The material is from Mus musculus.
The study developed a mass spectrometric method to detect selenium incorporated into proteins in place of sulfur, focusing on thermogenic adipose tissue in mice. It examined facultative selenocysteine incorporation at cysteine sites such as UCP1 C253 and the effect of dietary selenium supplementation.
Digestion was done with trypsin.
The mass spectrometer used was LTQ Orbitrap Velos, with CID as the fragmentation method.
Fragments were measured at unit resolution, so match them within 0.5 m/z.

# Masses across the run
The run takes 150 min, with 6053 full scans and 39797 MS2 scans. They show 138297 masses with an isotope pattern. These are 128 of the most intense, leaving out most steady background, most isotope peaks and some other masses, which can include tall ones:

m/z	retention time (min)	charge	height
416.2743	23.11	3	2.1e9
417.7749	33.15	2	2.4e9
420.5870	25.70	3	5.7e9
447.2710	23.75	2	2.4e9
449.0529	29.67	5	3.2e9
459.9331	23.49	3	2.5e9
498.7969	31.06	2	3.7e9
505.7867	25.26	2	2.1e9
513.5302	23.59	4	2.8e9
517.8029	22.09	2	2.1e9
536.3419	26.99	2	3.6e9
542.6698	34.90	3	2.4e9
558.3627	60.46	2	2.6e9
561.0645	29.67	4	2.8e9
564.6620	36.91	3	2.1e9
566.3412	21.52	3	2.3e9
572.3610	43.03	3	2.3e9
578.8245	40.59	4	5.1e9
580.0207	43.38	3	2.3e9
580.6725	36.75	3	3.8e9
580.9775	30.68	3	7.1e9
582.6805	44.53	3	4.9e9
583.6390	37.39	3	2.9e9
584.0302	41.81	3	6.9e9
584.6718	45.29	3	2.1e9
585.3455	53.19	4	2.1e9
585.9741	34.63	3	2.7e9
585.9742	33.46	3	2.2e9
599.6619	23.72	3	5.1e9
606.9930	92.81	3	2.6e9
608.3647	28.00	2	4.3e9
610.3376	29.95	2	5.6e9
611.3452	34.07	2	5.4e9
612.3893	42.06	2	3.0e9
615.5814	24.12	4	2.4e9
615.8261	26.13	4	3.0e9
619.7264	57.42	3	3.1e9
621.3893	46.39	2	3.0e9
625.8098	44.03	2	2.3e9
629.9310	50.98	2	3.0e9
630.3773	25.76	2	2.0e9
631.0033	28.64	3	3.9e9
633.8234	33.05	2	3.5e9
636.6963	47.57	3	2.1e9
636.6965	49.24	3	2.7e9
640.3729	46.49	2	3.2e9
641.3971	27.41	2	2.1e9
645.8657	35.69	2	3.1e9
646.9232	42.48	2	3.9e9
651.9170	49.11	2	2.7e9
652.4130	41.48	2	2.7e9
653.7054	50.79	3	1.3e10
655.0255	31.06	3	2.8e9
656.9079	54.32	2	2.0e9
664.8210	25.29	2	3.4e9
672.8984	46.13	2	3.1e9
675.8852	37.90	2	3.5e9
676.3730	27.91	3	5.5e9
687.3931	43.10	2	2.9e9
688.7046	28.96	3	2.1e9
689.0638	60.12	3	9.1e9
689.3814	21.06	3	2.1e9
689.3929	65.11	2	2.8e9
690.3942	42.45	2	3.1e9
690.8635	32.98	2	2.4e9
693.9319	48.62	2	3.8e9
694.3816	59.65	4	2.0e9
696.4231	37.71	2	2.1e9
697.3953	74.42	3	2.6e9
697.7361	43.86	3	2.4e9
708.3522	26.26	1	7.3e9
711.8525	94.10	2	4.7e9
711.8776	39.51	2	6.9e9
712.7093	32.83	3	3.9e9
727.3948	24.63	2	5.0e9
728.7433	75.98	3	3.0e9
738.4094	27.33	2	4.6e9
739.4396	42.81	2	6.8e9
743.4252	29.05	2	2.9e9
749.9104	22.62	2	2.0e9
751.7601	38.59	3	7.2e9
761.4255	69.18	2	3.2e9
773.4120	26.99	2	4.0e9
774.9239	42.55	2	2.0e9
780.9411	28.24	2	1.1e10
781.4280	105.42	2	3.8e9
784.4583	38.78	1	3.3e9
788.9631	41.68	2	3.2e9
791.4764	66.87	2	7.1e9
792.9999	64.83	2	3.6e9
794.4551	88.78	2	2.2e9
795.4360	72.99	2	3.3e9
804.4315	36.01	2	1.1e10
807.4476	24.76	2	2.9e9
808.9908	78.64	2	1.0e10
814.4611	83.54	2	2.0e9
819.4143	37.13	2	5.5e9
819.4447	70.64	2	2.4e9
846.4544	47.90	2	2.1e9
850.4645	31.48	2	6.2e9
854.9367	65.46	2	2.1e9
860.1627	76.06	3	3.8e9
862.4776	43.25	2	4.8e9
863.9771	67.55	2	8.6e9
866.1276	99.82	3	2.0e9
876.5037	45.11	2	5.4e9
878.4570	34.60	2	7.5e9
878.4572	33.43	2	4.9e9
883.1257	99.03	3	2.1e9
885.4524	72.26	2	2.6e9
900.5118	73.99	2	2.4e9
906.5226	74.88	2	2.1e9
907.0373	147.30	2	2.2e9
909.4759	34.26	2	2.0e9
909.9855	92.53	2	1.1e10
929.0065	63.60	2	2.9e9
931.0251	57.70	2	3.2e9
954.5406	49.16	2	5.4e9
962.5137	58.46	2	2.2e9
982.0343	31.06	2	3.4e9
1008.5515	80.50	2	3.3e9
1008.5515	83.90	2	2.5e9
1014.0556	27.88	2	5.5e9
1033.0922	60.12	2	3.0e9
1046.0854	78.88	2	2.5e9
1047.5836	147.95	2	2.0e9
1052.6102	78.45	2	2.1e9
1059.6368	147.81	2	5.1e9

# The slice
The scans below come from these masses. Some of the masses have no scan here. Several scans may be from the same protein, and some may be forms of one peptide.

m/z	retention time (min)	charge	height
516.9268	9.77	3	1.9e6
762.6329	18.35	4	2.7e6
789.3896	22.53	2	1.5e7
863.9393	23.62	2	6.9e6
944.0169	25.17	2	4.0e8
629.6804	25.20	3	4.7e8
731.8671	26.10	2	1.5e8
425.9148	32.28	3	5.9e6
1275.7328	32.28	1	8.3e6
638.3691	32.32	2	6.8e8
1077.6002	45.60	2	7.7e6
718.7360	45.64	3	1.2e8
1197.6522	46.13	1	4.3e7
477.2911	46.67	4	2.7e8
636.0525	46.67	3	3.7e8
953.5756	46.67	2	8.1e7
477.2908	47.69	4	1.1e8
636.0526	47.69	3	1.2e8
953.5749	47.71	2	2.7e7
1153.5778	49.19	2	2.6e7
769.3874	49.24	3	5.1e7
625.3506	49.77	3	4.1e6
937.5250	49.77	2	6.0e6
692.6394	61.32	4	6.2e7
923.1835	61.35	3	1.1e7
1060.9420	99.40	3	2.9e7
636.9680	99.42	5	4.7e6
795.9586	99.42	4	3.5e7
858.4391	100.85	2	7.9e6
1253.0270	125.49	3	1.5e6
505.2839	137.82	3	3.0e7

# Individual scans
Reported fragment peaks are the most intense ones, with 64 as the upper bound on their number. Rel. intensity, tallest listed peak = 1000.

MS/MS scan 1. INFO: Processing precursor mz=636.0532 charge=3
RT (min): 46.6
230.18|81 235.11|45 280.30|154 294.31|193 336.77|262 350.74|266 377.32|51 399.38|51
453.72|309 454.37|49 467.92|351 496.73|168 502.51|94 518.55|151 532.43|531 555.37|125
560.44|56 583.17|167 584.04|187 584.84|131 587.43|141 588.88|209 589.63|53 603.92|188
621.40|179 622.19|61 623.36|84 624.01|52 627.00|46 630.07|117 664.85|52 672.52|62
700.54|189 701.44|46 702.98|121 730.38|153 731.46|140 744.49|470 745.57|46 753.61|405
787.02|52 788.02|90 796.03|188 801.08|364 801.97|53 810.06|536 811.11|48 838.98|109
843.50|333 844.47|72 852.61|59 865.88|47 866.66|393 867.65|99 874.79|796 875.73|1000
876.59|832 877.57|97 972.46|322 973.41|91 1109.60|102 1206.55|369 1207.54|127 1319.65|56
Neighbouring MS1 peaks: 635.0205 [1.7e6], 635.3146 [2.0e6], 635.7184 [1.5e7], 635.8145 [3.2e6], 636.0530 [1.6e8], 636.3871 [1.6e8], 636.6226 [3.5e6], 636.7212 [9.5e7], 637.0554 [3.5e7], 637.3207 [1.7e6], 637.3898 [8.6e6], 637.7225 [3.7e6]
Explained peaks: 294.31 [b(1)^2], 350.74 [b(2)^2], 399.38 [b(3)^2], 467.92 [b(4)^2], 502.51 [y(4)], 532.43 [b(5)^2], 555.37 [y(8)^2], 587.43 [b(1)], 588.88 [b(6)^2], 603.92 [y(9)^2], 630.07 [precursor-H2O^3], 672.52 [a(2)], 700.54 [b(2)], 701.44 [b(2) 13C], 702.98 [b(7)^2], 730.38 [y(5)], 744.49 [b(8)-H2O^2], 753.61 [b(8)^2], 801.08 [b(9)-H2O^2], 810.06 [b(9)^2], 843.50 [y(6)], 844.47 [y(6) 13C], 866.66 [b(10)^2], 972.46 [y(7)], 973.41 [y(7) 13C], 1109.60 [y(8)], 1206.55 [y(9)], 1207.54 [y(9) 13C], 1319.65 [y(10)]
Call: [TMT6plex]-K[TMT6plex]LPHELC[Nethylmaleimide]TLIR (very strong, 99%)
From: Mitochondrial-processing peptidase subunit alpha (Pmpca, Q9DC61)

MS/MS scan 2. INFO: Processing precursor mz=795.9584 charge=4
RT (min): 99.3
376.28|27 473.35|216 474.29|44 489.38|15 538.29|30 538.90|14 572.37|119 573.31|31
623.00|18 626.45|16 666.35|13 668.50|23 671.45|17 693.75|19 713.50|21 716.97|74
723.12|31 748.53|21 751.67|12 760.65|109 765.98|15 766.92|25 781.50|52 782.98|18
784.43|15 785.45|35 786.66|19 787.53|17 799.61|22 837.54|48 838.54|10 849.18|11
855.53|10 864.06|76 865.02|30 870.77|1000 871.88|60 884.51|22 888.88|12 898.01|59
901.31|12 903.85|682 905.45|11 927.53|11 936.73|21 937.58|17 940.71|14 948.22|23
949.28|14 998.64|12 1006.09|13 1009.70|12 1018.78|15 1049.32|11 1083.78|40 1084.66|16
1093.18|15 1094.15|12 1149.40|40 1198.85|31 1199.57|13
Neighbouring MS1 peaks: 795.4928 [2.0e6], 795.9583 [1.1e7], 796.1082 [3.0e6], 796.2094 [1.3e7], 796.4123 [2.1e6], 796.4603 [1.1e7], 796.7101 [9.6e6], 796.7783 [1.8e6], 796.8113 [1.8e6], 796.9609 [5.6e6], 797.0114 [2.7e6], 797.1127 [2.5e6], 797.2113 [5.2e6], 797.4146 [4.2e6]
Explained peaks: 376.28 [y(1)], 473.35 [y(2)], 474.29 [y(2) 13C], 572.37 [y(3)], 573.31 [y(3) 13C], 668.50 [b(7)^2], 716.97 [b(8)^2], 785.45 [y(5)], 864.06 [b(10)^2], 884.51 [y(6)], 948.22 [b(12)^2], 1198.85 [b(17)^2]
Call: [TMT6plex]-LPDYK[TMT6plex]PYPMYPATTSLVNVVPK[TMT6plex] (very strong, 99%)
From: Cyclin-dependent kinase 5 (Cdk5, P49615)

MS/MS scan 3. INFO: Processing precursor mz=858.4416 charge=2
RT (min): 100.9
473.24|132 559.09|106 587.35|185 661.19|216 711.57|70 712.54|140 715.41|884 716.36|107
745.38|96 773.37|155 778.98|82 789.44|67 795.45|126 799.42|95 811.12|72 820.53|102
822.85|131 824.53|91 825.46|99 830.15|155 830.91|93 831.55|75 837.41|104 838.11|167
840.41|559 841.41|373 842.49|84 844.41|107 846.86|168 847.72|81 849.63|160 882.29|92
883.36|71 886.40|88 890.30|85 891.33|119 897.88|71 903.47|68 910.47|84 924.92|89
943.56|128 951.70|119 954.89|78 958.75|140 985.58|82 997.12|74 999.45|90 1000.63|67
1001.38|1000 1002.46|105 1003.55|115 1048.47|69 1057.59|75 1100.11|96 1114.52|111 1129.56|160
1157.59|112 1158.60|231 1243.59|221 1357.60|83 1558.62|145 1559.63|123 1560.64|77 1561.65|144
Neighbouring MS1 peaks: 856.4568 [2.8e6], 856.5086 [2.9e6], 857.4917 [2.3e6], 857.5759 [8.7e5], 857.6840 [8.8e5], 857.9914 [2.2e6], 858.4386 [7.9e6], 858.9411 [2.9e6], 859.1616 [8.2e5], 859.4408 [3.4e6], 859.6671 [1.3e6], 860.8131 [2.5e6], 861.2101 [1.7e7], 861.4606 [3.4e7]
Explained peaks: 473.24 [y(4)], 587.35 [b(2)], 715.41 [y(6)], 716.36 [y(6) 13C], 745.38 [a(3)], 773.37 [b(3)], 849.63 [precursor-H2O^2], 886.40 [b(4)], 943.56 [y(8)], 1001.38 [b(5)], 1002.46 [b(5) 13C], 1114.52 [b(6)], 1129.56 [y(9)], 1243.59 [b(7)], 1357.60 [b(8)]
Call: [TMT6plex]-C[Nethylmaleimide]EWIDLENLAR (very strong, 99%)
From: Nucleoside diphosphate-linked moiety X motif 6 (Nudt6, Q8CH40)

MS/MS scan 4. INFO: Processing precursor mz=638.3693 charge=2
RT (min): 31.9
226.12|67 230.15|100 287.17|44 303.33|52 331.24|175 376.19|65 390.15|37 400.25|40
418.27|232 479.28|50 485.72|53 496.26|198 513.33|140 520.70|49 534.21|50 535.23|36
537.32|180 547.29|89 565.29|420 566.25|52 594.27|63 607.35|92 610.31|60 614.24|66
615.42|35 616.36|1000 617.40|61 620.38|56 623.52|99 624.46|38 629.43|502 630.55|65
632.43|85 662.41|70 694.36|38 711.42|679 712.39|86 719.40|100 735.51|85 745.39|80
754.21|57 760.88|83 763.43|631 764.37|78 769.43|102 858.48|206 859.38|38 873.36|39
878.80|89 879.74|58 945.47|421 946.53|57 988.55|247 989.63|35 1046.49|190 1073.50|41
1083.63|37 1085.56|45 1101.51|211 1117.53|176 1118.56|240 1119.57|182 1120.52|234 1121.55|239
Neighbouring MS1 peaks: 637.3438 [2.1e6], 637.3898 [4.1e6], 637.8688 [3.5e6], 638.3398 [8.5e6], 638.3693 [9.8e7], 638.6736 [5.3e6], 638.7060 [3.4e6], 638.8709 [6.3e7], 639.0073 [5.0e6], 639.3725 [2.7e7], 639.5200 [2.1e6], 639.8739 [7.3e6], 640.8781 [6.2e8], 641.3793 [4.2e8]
Explained peaks: 303.33 [a(1)], 331.24 [b(1)], 400.25 [b(2)-H2O], 418.27 [b(2)], 496.26 [y(4)-NH3], 513.33 [y(4)], 537.32 [a(3)], 547.29 [b(3)-H2O], 565.29 [b(3)], 566.25 [b(3) 13C], 629.43 [precursor-H2O^2], 662.41 [b(4)], 694.36 [y(6)-NH3], 711.42 [y(6)], 712.39 [y(6) 13C], 745.39 [b(5)-H2O], 763.43 [b(5)], 764.37 [b(5) 13C], 858.48 [y(7)], 859.38 [y(7) 13C], 945.47 [y(8)], 946.53 [y(8) 13C], 988.55 [b(7)], 989.63 [b(7) 13C], 1083.63 [b(8)-H2O], 1101.51 [b(8)]
Call: [TMT6plex]-TSFPTPQLR (very strong, 99%)
From: cGMP-inhibited 3',5'-cyclic phosphodiesterase 3B (Pde3b, Q61409)

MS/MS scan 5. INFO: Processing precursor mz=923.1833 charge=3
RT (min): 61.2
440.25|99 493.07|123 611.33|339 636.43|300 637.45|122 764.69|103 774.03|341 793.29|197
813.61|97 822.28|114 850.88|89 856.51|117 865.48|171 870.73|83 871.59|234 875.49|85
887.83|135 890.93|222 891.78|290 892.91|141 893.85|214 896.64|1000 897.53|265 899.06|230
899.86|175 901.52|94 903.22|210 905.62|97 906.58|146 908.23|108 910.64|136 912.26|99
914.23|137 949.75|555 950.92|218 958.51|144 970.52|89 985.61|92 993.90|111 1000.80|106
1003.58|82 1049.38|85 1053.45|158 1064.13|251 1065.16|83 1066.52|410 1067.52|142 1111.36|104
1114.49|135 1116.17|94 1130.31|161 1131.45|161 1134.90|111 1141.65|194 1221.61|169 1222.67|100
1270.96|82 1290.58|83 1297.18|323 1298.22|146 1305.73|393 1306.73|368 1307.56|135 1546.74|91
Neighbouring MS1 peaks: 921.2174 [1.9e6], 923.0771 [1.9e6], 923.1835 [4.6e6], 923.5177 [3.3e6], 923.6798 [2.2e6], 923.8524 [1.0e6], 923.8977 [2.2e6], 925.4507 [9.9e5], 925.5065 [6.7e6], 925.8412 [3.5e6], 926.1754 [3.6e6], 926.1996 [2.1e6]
Explained peaks: 611.33 [b(7)^2], 636.43 [b(4)], 637.45 [b(4) 13C], 774.03 [y(11)^2], 865.48 [b(17)^3], 985.61 [y(6)], 1066.52 [y(14)^2], 1134.90 [b(14)^2], 1221.61 [b(7)], 1222.67 [b(7) 13C], 1297.18 [b(17)^2], 1546.74 [y(11)]
Call: [TMT6plex]-GFSDK[TMT6plex]LDFLEGDQK[TMT6plex]PVER (strong, 90%)
From: Probable rRNA-processing protein EBP2 (Ebna1bp2, Q9D903)

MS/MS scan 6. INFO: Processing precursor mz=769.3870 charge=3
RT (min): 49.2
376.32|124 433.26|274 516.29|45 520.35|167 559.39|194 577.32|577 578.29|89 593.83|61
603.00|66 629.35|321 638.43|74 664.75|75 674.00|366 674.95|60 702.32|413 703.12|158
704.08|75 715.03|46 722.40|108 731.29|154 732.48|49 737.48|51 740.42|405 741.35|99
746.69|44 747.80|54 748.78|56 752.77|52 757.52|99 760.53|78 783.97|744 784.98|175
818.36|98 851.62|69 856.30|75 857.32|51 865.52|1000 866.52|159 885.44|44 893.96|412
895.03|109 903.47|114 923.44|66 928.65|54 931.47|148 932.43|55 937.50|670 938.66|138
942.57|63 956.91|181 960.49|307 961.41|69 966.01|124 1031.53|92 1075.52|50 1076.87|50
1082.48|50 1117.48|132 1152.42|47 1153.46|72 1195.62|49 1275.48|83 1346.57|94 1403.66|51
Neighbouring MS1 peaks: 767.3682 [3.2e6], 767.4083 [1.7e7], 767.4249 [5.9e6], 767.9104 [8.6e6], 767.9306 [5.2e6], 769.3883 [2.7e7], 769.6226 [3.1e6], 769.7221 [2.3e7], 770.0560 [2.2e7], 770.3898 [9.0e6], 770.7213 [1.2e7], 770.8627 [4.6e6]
Explained peaks: 376.32 [y(1)], 433.26 [y(2)], 516.29 [y(8)^2], 520.35 [y(3)], 559.39 [y(4)-H2O or b(8)^2], 577.32 [y(4)], 578.29 [y(4) 13C], 593.83 [b(9)-H2O^2], 603.00 [b(9)^2], 629.35 [b(10)-H2O^2], 638.43 [b(10)^2], 674.00 [b(11)^2], 702.32 [b(12)^2], 722.40 [y(5)-H2O], 731.29 [b(4)], 732.48 [b(4) 13C], 740.42 [y(5)], 741.35 [y(5) 13C], 783.97 [b(13)^2], 818.36 [b(5)], 865.52 [b(14)^2], 893.96 [b(15)^2], 903.47 [y(6)], 931.47 [b(6)], 932.43 [b(6) 13C], 937.50 [b(16)^2], 942.57 [y(7)-H2O], 956.91 [b(17)-H2O^2], 960.49 [y(7)], 961.41 [y(7) 13C], 966.01 [b(17)^2], 1031.53 [y(8)], 1117.48 [b(8)], 1275.48 [b(10)], 1346.57 [b(11)], 1403.66 [b(12)]
Call: [TMT6plex]-SSC[Nethylmaleimide]VSLGESAAGYYGSGK[TMT6plex] (very strong, 99%)
From: cGMP-inhibited 3',5'-cyclic phosphodiesterase 3B (Pde3b, Q61409)

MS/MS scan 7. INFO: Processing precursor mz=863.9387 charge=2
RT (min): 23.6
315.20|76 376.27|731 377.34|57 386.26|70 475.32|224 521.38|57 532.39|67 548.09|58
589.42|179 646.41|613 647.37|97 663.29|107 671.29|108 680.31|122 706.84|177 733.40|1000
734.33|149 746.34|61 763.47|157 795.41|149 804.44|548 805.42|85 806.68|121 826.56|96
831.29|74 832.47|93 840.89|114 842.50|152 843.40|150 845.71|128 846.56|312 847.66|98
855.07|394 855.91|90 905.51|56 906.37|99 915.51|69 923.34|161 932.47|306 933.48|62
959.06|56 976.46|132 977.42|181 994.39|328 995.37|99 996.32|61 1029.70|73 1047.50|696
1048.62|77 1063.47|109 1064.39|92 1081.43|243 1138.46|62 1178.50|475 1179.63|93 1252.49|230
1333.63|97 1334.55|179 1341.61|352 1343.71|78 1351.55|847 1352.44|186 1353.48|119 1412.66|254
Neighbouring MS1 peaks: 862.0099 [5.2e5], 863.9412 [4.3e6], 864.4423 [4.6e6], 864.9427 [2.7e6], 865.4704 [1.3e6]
Explained peaks: 315.20 [b(3)], 376.27 [y(1)], 377.34 [y(1) 13C], 386.26 [b(4)], 475.32 [y(2)], 521.38 [a(5)], 589.42 [y(3)], 646.41 [y(4)], 647.37 [y(4) 13C], 663.29 [b(6)-NH3], 671.29 [y(10)^2], 680.31 [b(6)], 706.84 [y(11)^2], 733.40 [y(5)], 734.33 [y(5) 13C], 763.47 [y(12)^2], 795.41 [b(7)], 804.44 [y(6)], 805.42 [y(6) 13C], 855.07 [precursor-H2O^2], 906.37 [b(8)-NH3], 915.51 [y(7)-NH3], 923.34 [b(8)], 932.47 [y(7)], 933.48 [y(7) 13C], 976.46 [b(9)-H2O], 977.42 [b(9)-NH3], 994.39 [b(9)], 995.37 [b(9) 13C], 1047.50 [y(8)], 1048.62 [y(8) 13C], 1063.47 [b(10)-H2O], 1081.43 [b(10)], 1138.46 [b(11)], 1178.50 [y(9)], 1179.63 [y(9) 13C], 1252.49 [b(12)], 1333.63 [b(13)-H2O], 1334.55 [b(13)-NH3], 1341.61 [y(10)], 1351.55 [b(13)], 1352.44 [b(13) 13C], 1412.66 [y(11)]
Call: NSIAYMDQASGNVK[TMT6plex] (very strong, 99%)
From: Collagen alpha-1(III) chain (Col3a1, P08121)

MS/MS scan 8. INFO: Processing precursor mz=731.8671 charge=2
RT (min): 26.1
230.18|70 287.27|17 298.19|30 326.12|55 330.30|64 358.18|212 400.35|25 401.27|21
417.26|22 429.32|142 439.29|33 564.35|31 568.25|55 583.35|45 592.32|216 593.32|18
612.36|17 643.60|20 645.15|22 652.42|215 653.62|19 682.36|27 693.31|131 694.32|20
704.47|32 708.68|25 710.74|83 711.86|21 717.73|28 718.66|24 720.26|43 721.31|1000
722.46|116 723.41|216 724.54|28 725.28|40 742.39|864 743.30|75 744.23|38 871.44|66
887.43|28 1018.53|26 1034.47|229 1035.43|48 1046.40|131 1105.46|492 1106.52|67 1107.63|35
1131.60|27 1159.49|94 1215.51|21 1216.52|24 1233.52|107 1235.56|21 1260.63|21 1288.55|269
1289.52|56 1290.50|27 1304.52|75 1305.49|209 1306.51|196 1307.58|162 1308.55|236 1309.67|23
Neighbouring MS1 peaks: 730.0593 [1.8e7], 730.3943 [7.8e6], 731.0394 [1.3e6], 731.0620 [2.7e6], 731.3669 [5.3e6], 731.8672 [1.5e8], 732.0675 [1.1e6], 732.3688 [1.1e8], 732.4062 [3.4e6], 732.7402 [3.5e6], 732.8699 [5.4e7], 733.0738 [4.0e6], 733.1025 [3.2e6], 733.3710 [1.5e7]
Explained peaks: 330.30 [a(1)], 358.18 [b(1)], 417.26 [y(3)], 429.32 [b(2)], 564.35 [a(3)], 592.32 [b(3)], 593.32 [b(3) 13C], 693.31 [a(4)], 721.31 [b(4)], 722.46 [b(4) 13C], 725.28 [y(5)-NH3], 742.39 [y(5)], 743.30 [y(5) 13C], 871.44 [y(6)], 1018.53 [a(6)], 1034.47 [y(7)], 1035.43 [y(7) 13C], 1046.40 [b(6)], 1105.46 [y(8)], 1106.52 [y(8) 13C], 1131.60 [a(7)], 1159.49 [b(7)], 1260.63 [a(8)], 1288.55 [b(8)], 1289.52 [b(8) 13C]
Call: [TMT6plex]-QAYEPC[Nethylmaleimide]LER (very strong, 99%)
From: Unconventional myosin-Ib (Myo1b, P46735)

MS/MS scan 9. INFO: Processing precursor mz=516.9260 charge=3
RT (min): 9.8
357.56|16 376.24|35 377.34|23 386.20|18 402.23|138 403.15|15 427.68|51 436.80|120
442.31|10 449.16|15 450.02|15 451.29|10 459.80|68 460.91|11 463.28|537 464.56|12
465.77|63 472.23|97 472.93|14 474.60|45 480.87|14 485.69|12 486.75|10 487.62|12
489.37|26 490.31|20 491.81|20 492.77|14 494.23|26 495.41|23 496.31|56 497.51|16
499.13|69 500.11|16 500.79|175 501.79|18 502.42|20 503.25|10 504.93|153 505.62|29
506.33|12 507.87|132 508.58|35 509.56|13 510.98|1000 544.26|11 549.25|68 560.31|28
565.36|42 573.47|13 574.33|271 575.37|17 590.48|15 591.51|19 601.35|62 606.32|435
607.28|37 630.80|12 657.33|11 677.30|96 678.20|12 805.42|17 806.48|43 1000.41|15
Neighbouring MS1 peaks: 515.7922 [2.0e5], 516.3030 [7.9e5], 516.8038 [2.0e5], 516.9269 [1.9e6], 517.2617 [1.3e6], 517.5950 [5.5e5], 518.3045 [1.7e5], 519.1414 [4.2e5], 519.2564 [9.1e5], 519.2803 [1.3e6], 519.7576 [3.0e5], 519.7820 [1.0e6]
Explained peaks: 402.23 [y(4)], 403.15 [y(4) 13C], 427.68 [b(8)-H2O^2], 436.80 [b(8)^2], 463.28 [b(9)-H2O^2], 465.77 [y(10)-H2O^2], 472.23 [b(9)^2], 491.81 [b(10)-H2O^2], 494.23 [y(11)-H2O^2], 500.79 [b(10)^2], 510.98 [precursor-H2O^3], 549.25 [y(5)], 565.36 [b(11)-H2O^2], 574.33 [b(11)^2], 601.35 [b(5)], 606.32 [y(6)], 607.28 [y(6) 13C], 677.30 [y(7)], 678.20 [y(7) 13C]
Call: [TMT6plex]-GSP[Oxidation]GGP[Oxidation]GTAGFP[Oxidation]GGR (moderate, 70%)
From: Collagen alpha-1(III) chain (Col3a1, P08121), if the peptide is right

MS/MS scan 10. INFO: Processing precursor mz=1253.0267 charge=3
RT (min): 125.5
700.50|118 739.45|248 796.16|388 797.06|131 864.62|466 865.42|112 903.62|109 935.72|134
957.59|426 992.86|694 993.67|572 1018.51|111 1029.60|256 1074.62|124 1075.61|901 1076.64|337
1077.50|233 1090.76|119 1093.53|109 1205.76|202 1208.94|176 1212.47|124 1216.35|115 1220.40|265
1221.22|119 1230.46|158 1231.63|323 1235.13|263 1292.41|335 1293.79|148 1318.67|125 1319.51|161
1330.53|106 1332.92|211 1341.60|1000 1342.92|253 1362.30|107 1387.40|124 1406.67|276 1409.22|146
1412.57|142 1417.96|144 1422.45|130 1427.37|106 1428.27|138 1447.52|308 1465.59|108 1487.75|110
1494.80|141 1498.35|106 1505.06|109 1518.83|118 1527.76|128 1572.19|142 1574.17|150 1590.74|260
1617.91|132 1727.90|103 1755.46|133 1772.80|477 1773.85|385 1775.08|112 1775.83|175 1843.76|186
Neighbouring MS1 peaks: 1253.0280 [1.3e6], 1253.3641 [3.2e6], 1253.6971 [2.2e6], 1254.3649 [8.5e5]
Explained peaks: 739.45 [b(9)^2], 796.16 [b(10)^2], 864.62 [b(11)^2], 957.59 [b(12)^2], 992.86 [b(13)^2], 1029.60 [b(5)], 1075.61 [y(7)], 1076.64 [y(7) 13C], 1220.40 [b(17)^2], 1230.46 [y(9)-NH3], 1231.63 [b(7)], 1318.67 [y(10)], 1330.53 [b(8)], 1341.60 [b(20)^2], 1422.45 [y(23)^2], 1447.52 [y(11)], 1505.06 [b(23)^2], 1590.74 [b(10)], 1617.91 [b(25)^2], 1727.90 [b(11)], 1772.80 [y(14)], 1773.85 [y(14) 13C], 1843.76 [y(15)]
Call: [TMT6plex]-VVEK[TMT6plex]DSDVFLHWAPVEEAGDPTQILFK[TMT6plex] (very strong, 99%)
From: TBC1 domain family member 17 (Tbc1d17, Q8BYH7)

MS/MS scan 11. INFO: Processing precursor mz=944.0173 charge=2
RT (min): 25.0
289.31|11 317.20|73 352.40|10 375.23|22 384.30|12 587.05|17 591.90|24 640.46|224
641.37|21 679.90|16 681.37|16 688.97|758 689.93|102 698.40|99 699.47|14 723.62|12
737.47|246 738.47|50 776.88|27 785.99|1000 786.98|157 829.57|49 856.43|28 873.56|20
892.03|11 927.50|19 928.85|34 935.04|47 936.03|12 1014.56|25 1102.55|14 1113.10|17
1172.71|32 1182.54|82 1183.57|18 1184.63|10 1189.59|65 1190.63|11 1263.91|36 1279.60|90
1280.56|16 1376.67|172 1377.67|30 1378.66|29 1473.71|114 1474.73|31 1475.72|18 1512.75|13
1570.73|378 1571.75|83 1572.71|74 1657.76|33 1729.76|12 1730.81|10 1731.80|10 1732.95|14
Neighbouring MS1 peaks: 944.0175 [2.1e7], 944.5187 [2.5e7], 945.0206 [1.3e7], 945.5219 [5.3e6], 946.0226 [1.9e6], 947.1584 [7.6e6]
Explained peaks: 317.20 [b(1)], 375.23 [y(3)], 591.90 [y(12)^2], 640.46 [y(13)^2], 688.97 [y(14)^2], 698.40 [y(6)], 699.47 [y(6) 13C], 737.47 [y(15)^2], 776.88 [y(16)-H2O^2], 785.99 [y(16)^2], 856.43 [y(8)], 873.56 [b(7)], 935.04 [precursor-H2O^2], 1014.56 [y(10)], 1102.55 [b(10)], 1182.54 [y(12)], 1183.57 [y(12) 13C], 1189.59 [b(11)], 1190.63 [b(11) 13C], 1279.60 [y(13)], 1280.56 [y(13) 13C], 1376.67 [y(14)], 1377.67 [y(14) 13C], 1473.71 [y(15)], 1474.73 [y(15) 13C], 1512.75 [b(14)], 1570.73 [y(16)], 1571.75 [y(16) 13C]
Call: [TMT6plex]-SPPPPPASAASPPESLR (very strong, 99%)
From: cGMP-inhibited 3',5'-cyclic phosphodiesterase 3B (Pde3b, Q61409)

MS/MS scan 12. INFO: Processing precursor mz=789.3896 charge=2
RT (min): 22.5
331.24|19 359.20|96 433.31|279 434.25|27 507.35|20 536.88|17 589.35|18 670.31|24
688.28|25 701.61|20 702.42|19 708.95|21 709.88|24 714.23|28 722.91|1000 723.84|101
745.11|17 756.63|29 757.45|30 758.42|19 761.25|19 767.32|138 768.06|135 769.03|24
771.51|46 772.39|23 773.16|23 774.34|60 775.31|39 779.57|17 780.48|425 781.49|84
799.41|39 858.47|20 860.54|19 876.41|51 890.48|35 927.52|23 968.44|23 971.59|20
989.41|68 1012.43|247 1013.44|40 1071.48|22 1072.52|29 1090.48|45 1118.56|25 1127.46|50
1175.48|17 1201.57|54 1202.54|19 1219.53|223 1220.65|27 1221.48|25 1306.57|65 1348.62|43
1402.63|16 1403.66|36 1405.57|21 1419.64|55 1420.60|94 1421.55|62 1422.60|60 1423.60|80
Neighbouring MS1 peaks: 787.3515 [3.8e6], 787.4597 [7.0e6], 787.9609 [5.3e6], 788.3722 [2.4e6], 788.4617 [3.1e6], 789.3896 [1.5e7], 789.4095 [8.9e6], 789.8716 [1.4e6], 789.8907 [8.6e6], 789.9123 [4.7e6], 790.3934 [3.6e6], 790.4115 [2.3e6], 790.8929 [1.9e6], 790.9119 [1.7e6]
Explained peaks: 331.24 [a(1)], 359.20 [y(3) or b(1)], 670.31 [b(3)-H2O], 688.28 [b(3)], 757.45 [b(4)-H2O], 758.42 [b(4)-H2O 13C], 775.31 [b(4)], 780.48 [precursor-H2O^2], 876.41 [b(5)], 890.48 [y(8)], 989.41 [b(6)], 1072.52 [b(7)-H2O], 1090.48 [b(7)], 1118.56 [y(9)], 1219.53 [y(10) or b(8)], 1306.57 [b(9)], 1403.66 [b(10)]
Call: [TMT6plex]-ETC[Nethylmaleimide]STLTESPR (very strong, 98%)
From: Enhancer of mRNA-decapping protein 4 (Edc4, Q3UJB9)

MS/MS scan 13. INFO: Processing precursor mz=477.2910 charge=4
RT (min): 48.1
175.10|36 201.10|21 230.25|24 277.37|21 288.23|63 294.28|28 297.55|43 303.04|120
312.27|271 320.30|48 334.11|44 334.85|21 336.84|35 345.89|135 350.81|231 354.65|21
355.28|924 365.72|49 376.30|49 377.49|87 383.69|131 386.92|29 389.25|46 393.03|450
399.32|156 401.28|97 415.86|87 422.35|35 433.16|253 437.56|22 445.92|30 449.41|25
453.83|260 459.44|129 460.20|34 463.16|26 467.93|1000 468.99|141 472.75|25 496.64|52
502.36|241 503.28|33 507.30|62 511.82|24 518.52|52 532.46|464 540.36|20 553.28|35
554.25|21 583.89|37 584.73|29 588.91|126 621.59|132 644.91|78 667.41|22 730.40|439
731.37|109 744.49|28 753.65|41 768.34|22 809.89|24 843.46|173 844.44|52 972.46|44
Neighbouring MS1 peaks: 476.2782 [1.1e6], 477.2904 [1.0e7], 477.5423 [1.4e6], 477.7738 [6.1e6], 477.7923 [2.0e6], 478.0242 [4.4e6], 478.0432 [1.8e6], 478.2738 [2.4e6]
Same neutral mass as scan 1, at another charge, but 2 min later. The peaks in common include that scan's b(3)^2, b(4)^2, b(5)^2, b(6)^2, y(4), y(5), y(6) and y(7).
Explained peaks: 175.10 [y(1)], 288.23 [y(2)], 350.81 [b(2)^2], 355.28 [b(5)^3], 365.72 [y(5)^2], 393.03 [b(6)^3], 399.32 [b(3)^2], 401.28 [y(3)], 422.35 [y(6)^2], 467.93 [b(4)^2], 502.36 [y(4)], 503.28 [y(4) 13C], 532.46 [b(5)^2], 588.91 [b(6)^2], 730.40 [y(5)], 731.37 [y(5) 13C], 843.46 [y(6)], 844.44 [y(6) 13C], 972.46 [y(7)]
Call: [TMT6plex]-K[TMT6plex]LPHELC[Nethylmaleimide]TLIR (very strong, 99%)
From: Mitochondrial-processing peptidase subunit alpha (Pmpca, Q9DC61)

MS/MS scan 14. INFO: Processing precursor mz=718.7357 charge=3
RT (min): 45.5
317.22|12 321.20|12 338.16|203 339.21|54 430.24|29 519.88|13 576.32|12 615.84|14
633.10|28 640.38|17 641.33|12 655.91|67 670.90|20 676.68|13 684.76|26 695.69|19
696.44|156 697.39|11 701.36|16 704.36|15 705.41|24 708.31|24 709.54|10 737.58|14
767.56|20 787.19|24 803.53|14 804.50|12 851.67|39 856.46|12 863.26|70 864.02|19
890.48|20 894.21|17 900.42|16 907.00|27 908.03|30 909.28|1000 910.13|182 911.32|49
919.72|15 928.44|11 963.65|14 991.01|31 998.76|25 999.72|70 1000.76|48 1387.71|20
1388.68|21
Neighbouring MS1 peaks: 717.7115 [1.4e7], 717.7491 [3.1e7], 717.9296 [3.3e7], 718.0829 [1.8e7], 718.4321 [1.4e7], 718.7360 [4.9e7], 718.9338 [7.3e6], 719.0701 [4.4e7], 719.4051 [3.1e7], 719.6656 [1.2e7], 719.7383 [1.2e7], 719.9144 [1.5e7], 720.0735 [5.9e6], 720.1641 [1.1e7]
Explained peaks: 338.16 [y(2)], 430.24 [b(2)], 633.10 [y(8)^2], 787.19 [b(10)^2], 851.67 [b(11)^2], 863.26 [y(12)^2], 909.28 [b(12)^2], 991.01 [b(13)^2]
Call: [TMT6plex]-SLPIYSPEK[TMT6plex]VEDYR (very strong, 99%)
From: Unconventional myosin-Ib (Myo1b, P46735)

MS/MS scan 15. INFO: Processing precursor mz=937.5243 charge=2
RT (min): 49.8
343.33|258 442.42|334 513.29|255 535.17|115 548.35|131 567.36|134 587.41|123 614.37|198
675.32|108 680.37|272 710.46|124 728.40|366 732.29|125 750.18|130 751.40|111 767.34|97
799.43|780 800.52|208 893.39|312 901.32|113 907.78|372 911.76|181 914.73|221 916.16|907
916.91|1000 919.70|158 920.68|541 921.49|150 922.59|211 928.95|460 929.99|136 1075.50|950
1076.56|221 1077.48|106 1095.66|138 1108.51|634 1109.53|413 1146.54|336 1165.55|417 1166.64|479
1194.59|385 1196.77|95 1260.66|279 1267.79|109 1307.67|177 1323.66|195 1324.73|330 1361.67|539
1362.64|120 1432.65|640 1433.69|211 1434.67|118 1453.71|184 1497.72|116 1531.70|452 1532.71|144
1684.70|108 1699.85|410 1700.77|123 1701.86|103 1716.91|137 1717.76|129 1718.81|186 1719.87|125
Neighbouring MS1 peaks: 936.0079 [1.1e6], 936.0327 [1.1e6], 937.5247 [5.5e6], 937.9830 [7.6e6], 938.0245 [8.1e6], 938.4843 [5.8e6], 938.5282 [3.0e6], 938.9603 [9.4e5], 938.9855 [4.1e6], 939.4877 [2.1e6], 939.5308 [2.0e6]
Explained peaks: 343.33 [b(1)], 442.42 [b(2)], 513.29 [b(3)], 567.36 [y(4)], 614.37 [b(4)], 680.37 [y(5)], 710.46 [b(5)-H2O], 728.40 [b(5)], 799.43 [b(6)], 800.52 [b(6) 13C], 928.95 [precursor-H2O^2], 1075.50 [y(9)], 1076.56 [y(9) 13C], 1095.66 [b(9)], 1146.54 [y(10)], 1194.59 [b(10)], 1260.66 [y(11)], 1307.67 [b(11)], 1361.67 [y(12)], 1362.64 [y(12) 13C], 1432.65 [y(13)], 1433.69 [y(13) 13C], 1453.71 [b(12)-NH3], 1531.70 [y(14)], 1532.71 [y(14) 13C], 1699.85 [b(14)], 1700.77 [b(14) 13C]
Call: [TMT6plex]-LVATNAPQAVLYNDR (very strong, 99%)
From: cGMP-inhibited 3',5'-cyclic phosphodiesterase 3B (Pde3b, Q61409)

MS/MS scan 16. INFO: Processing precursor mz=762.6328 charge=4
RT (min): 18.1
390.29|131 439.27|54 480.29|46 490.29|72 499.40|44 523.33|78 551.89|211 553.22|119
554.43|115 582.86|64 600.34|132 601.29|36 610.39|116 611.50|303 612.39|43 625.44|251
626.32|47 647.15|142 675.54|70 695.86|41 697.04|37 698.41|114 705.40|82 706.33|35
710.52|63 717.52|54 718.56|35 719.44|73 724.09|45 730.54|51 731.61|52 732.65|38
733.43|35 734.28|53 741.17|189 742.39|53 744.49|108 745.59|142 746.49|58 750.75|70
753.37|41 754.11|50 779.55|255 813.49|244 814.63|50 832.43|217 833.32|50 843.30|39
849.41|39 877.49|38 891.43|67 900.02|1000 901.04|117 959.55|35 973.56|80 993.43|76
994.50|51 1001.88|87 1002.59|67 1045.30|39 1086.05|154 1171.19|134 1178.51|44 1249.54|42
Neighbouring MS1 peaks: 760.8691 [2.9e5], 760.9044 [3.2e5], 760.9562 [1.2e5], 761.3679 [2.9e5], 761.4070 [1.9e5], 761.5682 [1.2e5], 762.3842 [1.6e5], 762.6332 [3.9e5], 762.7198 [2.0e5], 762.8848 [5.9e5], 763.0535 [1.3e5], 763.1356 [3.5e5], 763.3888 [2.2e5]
Explained peaks: 551.89 [b(10)^2], 553.22 [b(3)], 600.34 [y(16)^3], 610.39 [b(4)], 625.44 [b(11)^2], 710.52 [b(13)^2], 779.55 [y(13)^2], 813.49 [y(23)^3], 832.43 [y(24)^3], 877.49 [b(7)], 900.02 [y(16)^2], 959.55 [y(7)], 973.56 [y(17)^2], 1001.88 [y(18)^2], 1086.05 [y(20)^2], 1171.19 [y(22)^2], 1249.54 [b(11)]
Call: [TMT6plex]-GEHGPP[Oxidation]GPAGFP[Oxidation]GAP[Oxidation]GQNGEP[Oxidation]GAK[TMT6plex]GER (very weak, 30%)
From: Collagen alpha-1(III) chain (Col3a1, P08121), if the peptide is right

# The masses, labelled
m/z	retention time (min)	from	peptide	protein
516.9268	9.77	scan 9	[TMT6plex]-GSP[Oxidation]GGP[Oxidation]GTAGFP[Oxidation]GGR (uncertain)	Col3a1, if the peptide is right
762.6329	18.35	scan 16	[TMT6plex]-GEHGPP[Oxidation]GPAGFP[Oxidation]GAP[Oxidation]GQNGEP[Oxidation]GAK[TMT6plex]GER (only a guess)	Col3a1, if the peptide is right
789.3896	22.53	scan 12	[TMT6plex]-ETC[Nethylmaleimide]STLTESPR	Edc4
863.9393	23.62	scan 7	NSIAYMDQASGNVK[TMT6plex]	Col3a1
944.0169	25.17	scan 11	[TMT6plex]-SPPPPPASAASPPESLR	Pde3b
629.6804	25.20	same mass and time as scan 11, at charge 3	[TMT6plex]-SPPPPPASAASPPESLR	Pde3b
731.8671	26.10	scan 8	[TMT6plex]-QAYEPC[Nethylmaleimide]LER	Myo1b
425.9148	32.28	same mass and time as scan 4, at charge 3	[TMT6plex]-TSFPTPQLR	Pde3b
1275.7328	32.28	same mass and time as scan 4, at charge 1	[TMT6plex]-TSFPTPQLR	Pde3b
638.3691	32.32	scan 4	[TMT6plex]-TSFPTPQLR	Pde3b
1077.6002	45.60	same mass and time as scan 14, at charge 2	[TMT6plex]-SLPIYSPEK[TMT6plex]VEDYR	Myo1b
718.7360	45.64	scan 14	[TMT6plex]-SLPIYSPEK[TMT6plex]VEDYR	Myo1b
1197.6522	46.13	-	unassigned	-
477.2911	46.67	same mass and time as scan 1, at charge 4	[TMT6plex]-K[TMT6plex]LPHELC[Nethylmaleimide]TLIR	Pmpca
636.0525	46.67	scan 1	[TMT6plex]-K[TMT6plex]LPHELC[Nethylmaleimide]TLIR	Pmpca
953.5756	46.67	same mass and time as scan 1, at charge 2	[TMT6plex]-K[TMT6plex]LPHELC[Nethylmaleimide]TLIR	Pmpca
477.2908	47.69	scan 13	[TMT6plex]-K[TMT6plex]LPHELC[Nethylmaleimide]TLIR	Pmpca
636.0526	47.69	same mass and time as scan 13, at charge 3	[TMT6plex]-K[TMT6plex]LPHELC[Nethylmaleimide]TLIR	Pmpca
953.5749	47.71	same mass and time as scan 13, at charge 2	[TMT6plex]-K[TMT6plex]LPHELC[Nethylmaleimide]TLIR	Pmpca
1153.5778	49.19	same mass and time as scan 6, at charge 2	[TMT6plex]-SSC[Nethylmaleimide]VSLGESAAGYYGSGK[TMT6plex]	Pde3b
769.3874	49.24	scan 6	[TMT6plex]-SSC[Nethylmaleimide]VSLGESAAGYYGSGK[TMT6plex]	Pde3b
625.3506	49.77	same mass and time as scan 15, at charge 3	[TMT6plex]-LVATNAPQAVLYNDR	Pde3b
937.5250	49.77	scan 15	[TMT6plex]-LVATNAPQAVLYNDR	Pde3b
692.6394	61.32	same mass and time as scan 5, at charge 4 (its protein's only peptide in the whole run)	[TMT6plex]-GFSDK[TMT6plex]LDFLEGDQK[TMT6plex]PVER	Ebna1bp2 (rests on one peptide)
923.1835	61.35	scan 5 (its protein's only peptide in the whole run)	[TMT6plex]-GFSDK[TMT6plex]LDFLEGDQK[TMT6plex]PVER	Ebna1bp2 (rests on one peptide)
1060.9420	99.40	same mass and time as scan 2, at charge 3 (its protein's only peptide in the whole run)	[TMT6plex]-LPDYK[TMT6plex]PYPMYPATTSLVNVVPK[TMT6plex]	Cdk5 (rests on one peptide)
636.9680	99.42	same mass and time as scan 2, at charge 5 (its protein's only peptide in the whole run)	[TMT6plex]-LPDYK[TMT6plex]PYPMYPATTSLVNVVPK[TMT6plex]	Cdk5 (rests on one peptide)
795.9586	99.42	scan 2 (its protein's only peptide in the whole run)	[TMT6plex]-LPDYK[TMT6plex]PYPMYPATTSLVNVVPK[TMT6plex]	Cdk5 (rests on one peptide)
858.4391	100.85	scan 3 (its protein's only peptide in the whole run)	[TMT6plex]-C[Nethylmaleimide]EWIDLENLAR	Nudt6 (rests on one peptide)
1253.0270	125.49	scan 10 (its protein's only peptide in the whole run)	[TMT6plex]-VVEK[TMT6plex]DSDVFLHWAPVEEAGDPTQILFK[TMT6plex]	Tbc1d17 (rests on one peptide)
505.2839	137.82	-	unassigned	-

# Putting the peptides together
- Scans 4, 6, 11 and 15: 4 peptides of cGMP-inhibited 3',5'-cyclic phosphodiesterase 3B (Pde3b, Q61409). These scans cover residues 15-31, 273-290, 410-418 and 809-823 of its 1100 residues.
- Scans 8 and 14: 2 peptides of Unconventional myosin-Ib (Myo1b, P46735). These scans cover residues 60-73 and 636-644 of its 1107 residues.